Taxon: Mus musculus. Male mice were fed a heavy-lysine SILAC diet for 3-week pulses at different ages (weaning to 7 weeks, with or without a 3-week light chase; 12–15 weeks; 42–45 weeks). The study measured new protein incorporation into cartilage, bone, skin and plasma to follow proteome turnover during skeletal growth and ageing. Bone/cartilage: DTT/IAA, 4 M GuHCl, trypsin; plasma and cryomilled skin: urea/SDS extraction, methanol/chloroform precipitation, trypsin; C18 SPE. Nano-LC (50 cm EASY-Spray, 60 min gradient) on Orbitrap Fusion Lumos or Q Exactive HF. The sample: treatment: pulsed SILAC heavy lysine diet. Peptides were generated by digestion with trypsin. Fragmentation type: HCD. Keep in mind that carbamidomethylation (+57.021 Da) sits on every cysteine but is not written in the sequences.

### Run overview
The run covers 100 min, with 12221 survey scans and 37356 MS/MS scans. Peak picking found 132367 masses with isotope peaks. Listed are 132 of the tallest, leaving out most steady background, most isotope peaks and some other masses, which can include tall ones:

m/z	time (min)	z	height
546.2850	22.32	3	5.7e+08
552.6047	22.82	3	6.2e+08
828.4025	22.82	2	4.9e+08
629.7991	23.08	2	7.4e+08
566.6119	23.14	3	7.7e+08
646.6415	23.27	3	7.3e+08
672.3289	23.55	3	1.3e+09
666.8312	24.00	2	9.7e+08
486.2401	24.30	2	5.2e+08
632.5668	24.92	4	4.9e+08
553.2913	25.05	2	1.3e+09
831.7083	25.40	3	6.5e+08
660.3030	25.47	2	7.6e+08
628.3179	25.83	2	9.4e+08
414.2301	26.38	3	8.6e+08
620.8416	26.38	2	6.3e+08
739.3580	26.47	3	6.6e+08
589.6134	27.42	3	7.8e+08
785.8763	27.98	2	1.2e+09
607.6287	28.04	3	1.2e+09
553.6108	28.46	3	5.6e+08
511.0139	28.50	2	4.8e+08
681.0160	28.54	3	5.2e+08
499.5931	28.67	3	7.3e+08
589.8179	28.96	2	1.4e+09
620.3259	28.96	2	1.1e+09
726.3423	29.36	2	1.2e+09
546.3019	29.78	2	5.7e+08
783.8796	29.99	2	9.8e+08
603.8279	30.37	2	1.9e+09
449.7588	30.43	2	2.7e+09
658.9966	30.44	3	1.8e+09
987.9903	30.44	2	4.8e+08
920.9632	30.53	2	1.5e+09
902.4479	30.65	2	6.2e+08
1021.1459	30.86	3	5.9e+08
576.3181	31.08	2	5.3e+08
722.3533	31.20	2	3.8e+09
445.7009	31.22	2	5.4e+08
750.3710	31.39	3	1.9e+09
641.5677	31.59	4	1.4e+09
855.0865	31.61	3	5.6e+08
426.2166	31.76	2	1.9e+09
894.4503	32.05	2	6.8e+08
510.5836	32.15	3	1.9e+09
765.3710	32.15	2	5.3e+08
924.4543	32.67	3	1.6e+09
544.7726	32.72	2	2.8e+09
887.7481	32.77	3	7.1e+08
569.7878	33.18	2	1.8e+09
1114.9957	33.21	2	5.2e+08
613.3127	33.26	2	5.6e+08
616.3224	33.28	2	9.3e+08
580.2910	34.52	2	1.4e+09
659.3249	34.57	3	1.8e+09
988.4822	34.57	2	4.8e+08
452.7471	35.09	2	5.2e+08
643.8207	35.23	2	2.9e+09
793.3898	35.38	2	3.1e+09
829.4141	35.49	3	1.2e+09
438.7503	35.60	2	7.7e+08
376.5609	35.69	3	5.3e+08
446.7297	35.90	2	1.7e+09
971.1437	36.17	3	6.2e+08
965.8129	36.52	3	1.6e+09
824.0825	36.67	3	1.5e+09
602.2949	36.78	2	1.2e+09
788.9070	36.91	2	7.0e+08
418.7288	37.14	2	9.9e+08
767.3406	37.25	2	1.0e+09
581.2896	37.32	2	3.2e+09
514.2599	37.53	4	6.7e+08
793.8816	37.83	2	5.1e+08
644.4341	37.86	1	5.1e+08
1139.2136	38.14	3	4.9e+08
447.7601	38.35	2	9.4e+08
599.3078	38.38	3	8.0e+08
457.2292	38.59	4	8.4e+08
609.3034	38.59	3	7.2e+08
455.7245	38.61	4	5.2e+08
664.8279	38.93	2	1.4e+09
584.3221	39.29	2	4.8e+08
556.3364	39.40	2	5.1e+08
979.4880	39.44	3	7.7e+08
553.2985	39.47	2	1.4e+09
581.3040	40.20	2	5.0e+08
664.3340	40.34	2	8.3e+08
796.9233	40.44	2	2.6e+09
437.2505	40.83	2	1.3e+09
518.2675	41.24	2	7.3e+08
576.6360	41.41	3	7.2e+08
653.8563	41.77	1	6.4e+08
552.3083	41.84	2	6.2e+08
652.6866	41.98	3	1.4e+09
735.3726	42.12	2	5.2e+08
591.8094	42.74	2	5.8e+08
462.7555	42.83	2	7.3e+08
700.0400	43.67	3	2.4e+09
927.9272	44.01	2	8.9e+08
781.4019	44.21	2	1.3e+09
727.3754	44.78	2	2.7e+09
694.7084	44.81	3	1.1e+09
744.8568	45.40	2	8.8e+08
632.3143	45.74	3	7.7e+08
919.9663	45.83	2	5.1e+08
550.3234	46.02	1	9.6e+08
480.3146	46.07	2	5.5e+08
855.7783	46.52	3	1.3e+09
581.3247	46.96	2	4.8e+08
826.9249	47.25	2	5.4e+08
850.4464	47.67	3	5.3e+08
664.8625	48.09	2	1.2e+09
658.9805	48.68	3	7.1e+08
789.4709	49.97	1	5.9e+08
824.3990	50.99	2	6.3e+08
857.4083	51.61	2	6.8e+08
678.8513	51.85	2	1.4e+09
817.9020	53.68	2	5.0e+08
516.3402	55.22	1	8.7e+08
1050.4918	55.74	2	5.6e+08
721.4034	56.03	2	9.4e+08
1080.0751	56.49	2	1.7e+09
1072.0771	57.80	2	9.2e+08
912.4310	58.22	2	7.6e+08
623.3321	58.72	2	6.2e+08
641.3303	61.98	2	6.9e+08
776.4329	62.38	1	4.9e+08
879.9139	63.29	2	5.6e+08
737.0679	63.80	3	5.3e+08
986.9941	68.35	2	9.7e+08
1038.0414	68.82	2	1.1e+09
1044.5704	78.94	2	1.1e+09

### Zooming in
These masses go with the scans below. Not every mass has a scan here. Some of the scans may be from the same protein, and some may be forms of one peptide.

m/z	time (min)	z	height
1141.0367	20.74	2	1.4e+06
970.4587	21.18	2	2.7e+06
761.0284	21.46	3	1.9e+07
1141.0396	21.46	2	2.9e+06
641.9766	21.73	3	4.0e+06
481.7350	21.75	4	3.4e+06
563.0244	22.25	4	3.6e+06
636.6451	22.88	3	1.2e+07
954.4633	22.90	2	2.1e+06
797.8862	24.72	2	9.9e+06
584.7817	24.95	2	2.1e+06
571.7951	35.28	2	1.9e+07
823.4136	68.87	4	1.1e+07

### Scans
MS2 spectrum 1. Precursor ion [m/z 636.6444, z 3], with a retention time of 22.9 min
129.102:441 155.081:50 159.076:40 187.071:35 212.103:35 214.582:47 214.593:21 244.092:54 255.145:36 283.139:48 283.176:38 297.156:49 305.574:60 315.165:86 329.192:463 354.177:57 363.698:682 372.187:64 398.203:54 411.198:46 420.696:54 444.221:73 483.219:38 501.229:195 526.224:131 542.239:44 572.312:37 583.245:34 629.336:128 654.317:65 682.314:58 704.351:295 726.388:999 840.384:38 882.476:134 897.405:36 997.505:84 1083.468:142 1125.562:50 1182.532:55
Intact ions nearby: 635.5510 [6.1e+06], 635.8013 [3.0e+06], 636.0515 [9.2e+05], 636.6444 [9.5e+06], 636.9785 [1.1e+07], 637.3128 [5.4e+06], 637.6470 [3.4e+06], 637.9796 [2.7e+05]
First choice: GEKGEPGGAGADGVPGKDGPR
Confidence: 0.99
Source protein: Collagen alpha-1(III) chain (Col3a1, P08121)
Fragment annotation: 329.192 -> y3, 444.221 -> y4, 572.312 -> y5, 629.336 -> y6, 726.388 -> y7, 363.698 -> y7++, 882.476 -> y9, 997.505 -> y10, 1125.562 -> y12, 704.351 -> y16++, 187.071 -> b2, 315.165 -> b3, 372.187 -> b4, 501.229 -> b5, 840.384 -> b10, 420.696 -> b10++, 1083.468 -> b13, 542.239 -> b13++, 1182.532 -> b14, 255.145 -> y2-NH3, 297.156 -> b3-H2O, 354.177 -> b4-H2O, 483.219 -> b5-H2O, 159.076 -> a2, 155.081 -> int PG, 212.103 -> int PGG, 244.092 -> int GAD, 283.139 -> int PGGA, 283.176 -> int PGK, 398.203 -> int PGKD, 411.198 -> int PGGAGA

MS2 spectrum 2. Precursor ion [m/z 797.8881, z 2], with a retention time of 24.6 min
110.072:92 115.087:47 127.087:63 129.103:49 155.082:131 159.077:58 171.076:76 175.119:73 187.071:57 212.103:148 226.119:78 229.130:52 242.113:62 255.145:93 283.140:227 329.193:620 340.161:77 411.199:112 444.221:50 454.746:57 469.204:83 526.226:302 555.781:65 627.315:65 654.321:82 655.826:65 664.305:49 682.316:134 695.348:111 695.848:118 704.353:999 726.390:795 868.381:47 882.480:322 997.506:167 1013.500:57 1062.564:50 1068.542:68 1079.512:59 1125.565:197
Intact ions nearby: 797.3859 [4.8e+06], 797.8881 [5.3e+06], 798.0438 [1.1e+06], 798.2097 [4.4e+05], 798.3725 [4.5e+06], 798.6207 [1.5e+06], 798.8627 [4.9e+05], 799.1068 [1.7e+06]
First choice: GEPGGAGADGVPGKDGPR isolated at M+1
Confidence: 0.99
Source protein: Collagen alpha-1(III) chain (Col3a1, P08121)
Fragment annotation: 175.119 -> y1, 329.193 -> y3, 444.221 -> y4, 726.390 -> y7, 882.480 -> y9, 997.506 -> y10, 1068.542 -> y11, 1125.565 -> y12, 627.315 -> y14++, 655.826 -> y15++, 704.353 -> y16++, 187.071 -> b2, 469.204 -> b6, 526.226 -> b7, 868.381 -> b11, 255.145 -> y2-NH3, 695.348 -> y16-H2O++, 159.077 -> a2, 127.087 -> int PG-CO, 155.082 -> int PG, 212.103 -> int PGG, 283.140 -> int PGGA, 340.161 -> int PGGAG, 411.199 -> int PGGAGA, 695.848 -> y16-H2O++ isotope

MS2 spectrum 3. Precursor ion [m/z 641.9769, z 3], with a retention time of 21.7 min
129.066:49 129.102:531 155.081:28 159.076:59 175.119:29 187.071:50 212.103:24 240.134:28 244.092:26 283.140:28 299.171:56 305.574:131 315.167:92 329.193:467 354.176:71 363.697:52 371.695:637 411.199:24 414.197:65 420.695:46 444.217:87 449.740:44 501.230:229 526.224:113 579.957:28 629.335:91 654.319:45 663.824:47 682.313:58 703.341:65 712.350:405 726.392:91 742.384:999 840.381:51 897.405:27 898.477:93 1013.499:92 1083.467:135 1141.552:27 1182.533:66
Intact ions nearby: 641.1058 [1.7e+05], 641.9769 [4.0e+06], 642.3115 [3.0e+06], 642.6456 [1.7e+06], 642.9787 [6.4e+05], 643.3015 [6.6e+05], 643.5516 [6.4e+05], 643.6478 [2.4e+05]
Against scan 1, this peptide measures about 16.00 Da heavier. Recurring here: that scan's b5, b10, b10++, b13, b14, y3, y4 and y6. Shifted by that mass, divided by the ion's charge: scan 1's y7 to 742.384, y7++ to 371.695, y9 to 898.477, y10 to 1013.499, y12 to 1141.552.
First choice: GEKGEPGGAGADGVP[Oxidation]GKDGPR
Confidence: 0.90
Source protein: Collagen alpha-1(III) chain (Col3a1, P08121)
Fragment annotation: 175.119 -> y1, 329.193 -> y3, 444.217 -> y4, 629.335 -> y6, 742.384 -> y7, 371.695 -> y7++, 898.477 -> y9, 449.740 -> y9++, 1013.499 -> y10, 1141.552 -> y12, 663.824 -> y15++, 712.350 -> y16++, 579.957 -> y19+++, 187.071 -> b2, 315.167 -> b3, 501.230 -> b5, 840.381 -> b10, 420.695 -> b10++, 1083.467 -> b13, 1182.533 -> b14, 703.341 -> y16-H2O++, 354.176 -> b4-H2O, 159.076 -> a2, 129.066 -> int GA, 155.081 -> int PG, 212.103 -> int PGG, 244.092 -> int GAD, 283.140 -> int PGGA, 299.171 -> int P[Oxidation]GK, 411.199 -> int PGGAGA, 414.197 -> int P[Oxidation]GKD

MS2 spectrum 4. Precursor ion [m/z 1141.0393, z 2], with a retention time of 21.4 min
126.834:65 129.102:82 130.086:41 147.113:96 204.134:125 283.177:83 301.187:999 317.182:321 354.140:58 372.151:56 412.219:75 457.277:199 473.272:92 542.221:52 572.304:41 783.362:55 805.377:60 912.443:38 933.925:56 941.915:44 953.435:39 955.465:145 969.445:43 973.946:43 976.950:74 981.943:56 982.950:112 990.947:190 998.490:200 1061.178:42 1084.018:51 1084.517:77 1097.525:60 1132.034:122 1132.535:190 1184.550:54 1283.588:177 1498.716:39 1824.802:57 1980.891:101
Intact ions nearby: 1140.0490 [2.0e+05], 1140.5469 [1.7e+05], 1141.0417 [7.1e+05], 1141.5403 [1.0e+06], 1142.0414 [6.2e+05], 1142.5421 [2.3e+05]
First choice: GGP[Oxidation]GSP[Oxidation]GP[Oxidation]KGEKGEP[Oxidation]GGAGADGVPGK
Confidence: 0.40
Source protein: Collagen alpha-1(III) chain (Col3a1, P08121), if the peptide is right
Fragment annotation: 147.113 -> y1, 204.134 -> y2, 301.187 -> y3, 457.277 -> y5, 572.304 -> y6, 998.490 -> y12, 1184.550 -> y14, 1498.716 -> y17, 955.465 -> y21++, 1084.018 -> y24++, 372.151 -> b5, 542.221 -> b7, 783.362 -> b9, 1097.525 -> b12, 1283.588 -> b14, 1824.802 -> b21, 1980.891 -> b23, 990.947 -> b23++, 129.102 -> y1-H2O, 130.086 -> y1-NH3, 283.177 -> y3-H2O, 354.140 -> b5-H2O, 981.943 -> b23-H2O++, 1132.034 -> p-H2O++, 1132.535 -> p-NH3++, 412.219 -> int P[Oxidation]GP[Oxidation]K, 1084.517 -> y24++ isotope

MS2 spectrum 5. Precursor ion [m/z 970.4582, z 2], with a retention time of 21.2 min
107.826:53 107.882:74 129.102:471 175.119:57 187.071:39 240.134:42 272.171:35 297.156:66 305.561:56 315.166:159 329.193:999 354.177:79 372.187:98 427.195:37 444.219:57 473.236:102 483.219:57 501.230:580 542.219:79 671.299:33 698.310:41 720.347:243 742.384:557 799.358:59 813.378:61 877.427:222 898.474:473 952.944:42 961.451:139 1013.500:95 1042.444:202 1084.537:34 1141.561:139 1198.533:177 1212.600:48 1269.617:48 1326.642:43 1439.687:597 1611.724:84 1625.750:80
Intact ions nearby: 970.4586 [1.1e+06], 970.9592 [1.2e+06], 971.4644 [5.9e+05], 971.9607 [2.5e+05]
Relative to scan 3, the neutral mass is about 15.99 Da heavier. Shared peaks include scan 3's b5, y1, y3, y4, y7, y9, y10 and y12. Shifted by that mass, divided by the ion's charge: scan 3's b14 to 1198.533, y16++ to 720.347.
First choice: GEKGEP[Oxidation]GGAGADGVP[Oxidation]GKDGPR
Confidence: 0.75
Source protein: Collagen alpha-1(III) chain (Col3a1, P08121), if the peptide is right
Fragment annotation: 175.119 -> y1, 272.171 -> y2, 329.193 -> y3, 444.219 -> y4, 742.384 -> y7, 898.474 -> y9, 1013.500 -> y10, 1084.537 -> y11, 1141.561 -> y12, 1212.600 -> y13, 1269.617 -> y14, 1326.642 -> y15, 1439.687 -> y16, 720.347 -> y16++, 1625.750 -> y18, 813.378 -> y18++, 877.427 -> y19++, 187.071 -> b2, 315.166 -> b3, 372.187 -> b4, 501.230 -> b5, 671.299 -> b7, 799.358 -> b9, 1042.444 -> b12, 1198.533 -> b14, 1611.724 -> b18, 427.195 -> y4-NH3, 297.156 -> b3-H2O, 354.177 -> b4-H2O, 483.219 -> b5-H2O, 473.236 -> a5, 961.451 -> p-H2O++

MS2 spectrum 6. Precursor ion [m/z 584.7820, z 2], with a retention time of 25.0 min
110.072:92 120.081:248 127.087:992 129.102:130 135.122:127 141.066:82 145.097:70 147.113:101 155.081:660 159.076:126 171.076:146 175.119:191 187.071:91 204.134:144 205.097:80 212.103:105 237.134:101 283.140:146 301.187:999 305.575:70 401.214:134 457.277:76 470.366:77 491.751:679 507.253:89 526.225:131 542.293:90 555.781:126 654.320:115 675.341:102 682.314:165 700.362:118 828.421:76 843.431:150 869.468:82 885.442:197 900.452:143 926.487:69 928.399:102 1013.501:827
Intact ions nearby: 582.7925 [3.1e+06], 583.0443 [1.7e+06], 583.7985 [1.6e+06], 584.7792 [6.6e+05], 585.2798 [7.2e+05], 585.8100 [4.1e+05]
First choice: GEPGGAGADGVPGK
Confidence: 0.99
Source protein: Collagen alpha-1(III) chain (Col3a1, P08121)
Fragment annotation: 147.113 -> y1, 204.134 -> y2, 301.187 -> y3, 457.277 -> y5, 700.362 -> y8, 828.421 -> y10, 885.442 -> y11, 491.751 -> y12++, 187.071 -> b2, 526.225 -> b7, 129.102 -> y1-H2O, 159.076 -> a2, 212.103 -> int PGG, 283.140 -> int PGGA

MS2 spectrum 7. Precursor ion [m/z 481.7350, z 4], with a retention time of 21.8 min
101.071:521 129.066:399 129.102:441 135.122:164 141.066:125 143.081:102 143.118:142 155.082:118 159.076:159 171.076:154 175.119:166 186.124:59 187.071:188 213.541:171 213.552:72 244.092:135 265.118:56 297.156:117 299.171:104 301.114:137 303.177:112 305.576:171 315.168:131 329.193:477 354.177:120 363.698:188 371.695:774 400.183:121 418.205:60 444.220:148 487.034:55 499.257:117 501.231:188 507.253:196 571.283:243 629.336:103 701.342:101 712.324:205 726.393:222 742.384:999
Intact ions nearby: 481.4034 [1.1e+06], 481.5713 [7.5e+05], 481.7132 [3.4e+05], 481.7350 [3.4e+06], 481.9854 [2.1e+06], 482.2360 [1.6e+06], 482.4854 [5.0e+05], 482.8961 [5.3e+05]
The same neutral mass as scan 3, in a different charge state and at about the same time. The peaks in common include that scan's b3, b5, y1, y3, y4, y6, y7 and y7++.
First choice: GEKGEPGGAGADGVP[Oxidation]GKDGPR
Confidence: 0.75
Source protein: Collagen alpha-1(III) chain (Col3a1, P08121), if the peptide is right
Fragment annotation: 175.119 -> y1, 329.193 -> y3, 444.220 -> y4, 629.336 -> y6, 742.384 -> y7, 371.695 -> y7++, 507.253 -> y10++, 571.283 -> y12++, 187.071 -> b2, 315.168 -> b3, 501.231 -> b5, 712.324 -> b8, 297.156 -> b3-H2O, 354.177 -> b4-H2O, 159.076 -> a2, 101.071 -> int GA-CO, 129.066 -> int GA, 143.081 -> int P[Oxidation]G-CO, 155.082 -> int PG, 171.076 -> int P[Oxidation]G, 186.124 -> int KG, 244.092 -> int GAD, 299.171 -> int P[Oxidation]GK, 301.114 -> int GADG

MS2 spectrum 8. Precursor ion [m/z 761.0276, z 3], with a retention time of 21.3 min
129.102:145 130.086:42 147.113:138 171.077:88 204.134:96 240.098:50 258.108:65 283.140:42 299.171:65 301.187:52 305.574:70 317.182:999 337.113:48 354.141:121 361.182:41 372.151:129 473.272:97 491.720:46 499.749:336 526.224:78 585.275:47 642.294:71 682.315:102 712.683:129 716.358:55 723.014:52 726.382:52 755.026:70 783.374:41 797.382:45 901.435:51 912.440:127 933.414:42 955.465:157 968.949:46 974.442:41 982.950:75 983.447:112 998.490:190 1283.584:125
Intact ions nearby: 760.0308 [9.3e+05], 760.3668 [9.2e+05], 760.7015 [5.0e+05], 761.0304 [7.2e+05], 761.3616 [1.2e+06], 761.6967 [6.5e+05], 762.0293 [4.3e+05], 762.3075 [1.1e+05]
First choice: GGP[Oxidation]GSP[Oxidation]GP[Oxidation]KGEKGEPGGAGADGVP[Oxidation]GK
Confidence: 0.35
Source protein: Collagen alpha-1(III) chain (Col3a1, P08121), if the peptide is right
Fragment annotation: 147.113 -> y1, 204.134 -> y2, 317.182 -> y3, 473.272 -> y5, 716.358 -> y8, 901.435 -> y11, 998.490 -> y12, 499.749 -> y12++, 955.465 -> y21++, 723.014 -> y24+++, 372.151 -> b5, 1283.584 -> b14, 642.294 -> b14++, 933.414 -> b22++, 982.950 -> b23++, 129.102 -> y1-H2O, 130.086 -> y1-NH3, 299.171 -> y3-H2O, 354.141 -> b5-H2O, 682.315 -> b15-NH3++, 974.442 -> b23-NH3++, 755.026 -> p-H2O+++, 171.077 -> int GP[Oxidation], 240.098 -> int P[Oxidation]GS-H2O, 258.108 -> int P[Oxidation]GS, 283.140 -> int PGGA, 983.447 -> b23++ isotope

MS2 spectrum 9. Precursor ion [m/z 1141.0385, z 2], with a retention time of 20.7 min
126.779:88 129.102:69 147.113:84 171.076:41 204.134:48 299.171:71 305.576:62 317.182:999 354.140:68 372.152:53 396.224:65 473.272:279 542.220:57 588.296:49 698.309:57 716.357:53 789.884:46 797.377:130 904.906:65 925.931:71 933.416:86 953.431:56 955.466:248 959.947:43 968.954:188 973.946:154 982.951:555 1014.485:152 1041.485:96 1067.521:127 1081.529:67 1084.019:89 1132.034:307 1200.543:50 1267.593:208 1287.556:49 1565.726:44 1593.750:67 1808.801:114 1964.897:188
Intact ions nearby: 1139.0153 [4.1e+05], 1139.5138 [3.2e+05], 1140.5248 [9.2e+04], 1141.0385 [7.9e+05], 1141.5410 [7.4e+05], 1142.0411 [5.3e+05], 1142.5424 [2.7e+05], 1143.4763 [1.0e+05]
First choice: GGP[Oxidation]GSP[Oxidation]GPKGEKGEP[Oxidation]GGAGADGVP[Oxidation]GK
Confidence: 0.70
Source protein: Collagen alpha-1(III) chain (Col3a1, P08121), if the peptide is right
Fragment annotation: 147.113 -> y1, 204.134 -> y2, 317.182 -> y3, 473.272 -> y5, 588.296 -> y6, 716.357 -> y8, 1014.485 -> y12, 1200.543 -> y14, 955.466 -> y21++, 1084.019 -> y24++, 372.152 -> b5, 542.220 -> b7, 953.431 -> b11, 1081.529 -> b12, 1267.593 -> b14, 1565.726 -> b18, 1808.801 -> b21, 904.906 -> b21++, 933.416 -> b22++, 1964.897 -> b23, 982.951 -> b23++, 129.102 -> y1-H2O, 299.171 -> y3-H2O, 354.140 -> b5-H2O, 973.946 -> b23-H2O++, 1132.034 -> p-H2O++, 171.076 -> int GP[Oxidation], 396.224 -> int P[Oxidation]GPK

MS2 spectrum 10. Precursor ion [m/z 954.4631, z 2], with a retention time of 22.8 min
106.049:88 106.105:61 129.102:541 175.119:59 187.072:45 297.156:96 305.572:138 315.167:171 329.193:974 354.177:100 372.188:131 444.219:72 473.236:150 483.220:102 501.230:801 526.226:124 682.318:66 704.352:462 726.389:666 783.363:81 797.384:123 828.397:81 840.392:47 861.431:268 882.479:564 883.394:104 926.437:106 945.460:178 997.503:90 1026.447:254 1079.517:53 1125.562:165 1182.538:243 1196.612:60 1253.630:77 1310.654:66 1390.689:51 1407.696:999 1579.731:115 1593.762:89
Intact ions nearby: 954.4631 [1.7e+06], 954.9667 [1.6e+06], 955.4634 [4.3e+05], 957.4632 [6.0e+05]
The same neutral mass as scan 1, in a different charge state and at about the same time. The peaks in common include that scan's b14, y3, y4, y7, y9, y10, y12 and y16++.
First choice: GEKGEPGGAGADGVPGKDGPR
Confidence: 0.99
Source protein: Collagen alpha-1(III) chain (Col3a1, P08121)
Fragment annotation: 175.119 -> y1, 329.193 -> y3, 444.219 -> y4, 726.389 -> y7, 882.479 -> y9, 997.503 -> y10, 1125.562 -> y12, 1196.612 -> y13, 1253.630 -> y14, 1310.654 -> y15, 1407.696 -> y16, 704.352 -> y16++, 1593.762 -> y18, 797.384 -> y18++, 861.431 -> y19++, 187.072 -> b2, 315.167 -> b3, 372.188 -> b4, 501.230 -> b5, 783.363 -> b9, 840.392 -> b10, 1026.447 -> b12, 1182.538 -> b14, 1579.731 -> b18, 297.156 -> b3-H2O, 354.177 -> b4-H2O, 483.220 -> b5-H2O, 473.236 -> a5, 945.460 -> p-H2O++

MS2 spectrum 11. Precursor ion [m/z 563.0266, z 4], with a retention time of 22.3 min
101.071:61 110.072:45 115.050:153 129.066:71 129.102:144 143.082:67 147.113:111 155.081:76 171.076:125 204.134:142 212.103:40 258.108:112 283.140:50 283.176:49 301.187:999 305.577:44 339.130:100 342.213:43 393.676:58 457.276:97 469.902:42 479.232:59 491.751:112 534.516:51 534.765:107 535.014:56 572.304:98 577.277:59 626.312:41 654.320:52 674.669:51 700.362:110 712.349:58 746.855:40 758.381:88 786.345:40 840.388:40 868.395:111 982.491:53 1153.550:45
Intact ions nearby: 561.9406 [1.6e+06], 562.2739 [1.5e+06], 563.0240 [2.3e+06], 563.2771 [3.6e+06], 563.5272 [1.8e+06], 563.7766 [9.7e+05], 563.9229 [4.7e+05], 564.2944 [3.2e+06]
First choice: GGP[Oxidation]GSP[Oxidation]GPKGEKGEPGGAGADGVPGK
Confidence: 0.30
Next best: GGPGSP[Oxidation]GP[Oxidation]KGEKGEPGGAGADGVPGK (0.05)
Source protein: Collagen alpha-1(III) chain (Col3a1, P08121), if the peptide is right
Fragment annotation, assuming the first: 147.113 -> y1, 204.134 -> y2, 301.187 -> y3, 457.276 -> y5, 572.304 -> y6, 700.362 -> y8, 982.491 -> y12, 491.751 -> y12++, 674.669 -> y23+++, 712.349 -> y24+++, 534.516 -> y24++++, 115.050 -> b2, 129.102 -> y1-H2O, 283.176 -> y3-H2O, 626.312 -> y7-NH3, 101.071 -> int GA-CO, 129.066 -> int GA, 143.082 -> int GP[Oxidation]-CO, 155.081 -> int GP, 171.076 -> int GP[Oxidation], 212.103 -> int PGG, 258.108 -> int P[Oxidation]GS, 283.140 -> int PGGA, 534.765 -> y24++++ isotope, 535.014 -> y24++++ 2nd isotope

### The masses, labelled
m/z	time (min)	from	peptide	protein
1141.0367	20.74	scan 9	GGP[Oxidation]GSP[Oxidation]GPKGEKGEP[Oxidation]GGAGADGVP[Oxidation]GK (uncertain)	Col3a1, if the peptide is right
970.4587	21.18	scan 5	GEKGEP[Oxidation]GGAGADGVP[Oxidation]GKDGPR (uncertain)	Col3a1, if the peptide is right
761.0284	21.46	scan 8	GGP[Oxidation]GSP[Oxidation]GP[Oxidation]KGEKGEPGGAGADGVP[Oxidation]GK (only a guess)	Col3a1, if the peptide is right
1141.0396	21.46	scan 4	GGP[Oxidation]GSP[Oxidation]GP[Oxidation]KGEKGEP[Oxidation]GGAGADGVPGK (only a guess)	Col3a1, if the peptide is right
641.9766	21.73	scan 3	GEKGEPGGAGADGVP[Oxidation]GKDGPR	Col3a1
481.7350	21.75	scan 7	GEKGEPGGAGADGVP[Oxidation]GKDGPR (uncertain)	Col3a1, if the peptide is right
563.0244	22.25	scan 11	GGP[Oxidation]GSP[Oxidation]GPKGEKGEPGGAGADGVPGK (only a guess)	Col3a1, if the peptide is right
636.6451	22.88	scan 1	GEKGEPGGAGADGVPGKDGPR	Col3a1
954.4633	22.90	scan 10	GEKGEPGGAGADGVPGKDGPR	Col3a1
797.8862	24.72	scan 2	GEPGGAGADGVPGKDGPR isolated at M+1	Col3a1
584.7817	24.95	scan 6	GEPGGAGADGVPGK	Col3a1
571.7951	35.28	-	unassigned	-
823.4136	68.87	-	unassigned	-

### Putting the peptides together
- Scans 1, 2, 3, 6 and 10: 3 peptides of Collagen alpha-1(III) chain (Col3a1, P08121). These scans cover residues 740-760 of its 1464 residues. Scans 4, 5, 7, 8, 9 and 11 may belong here too.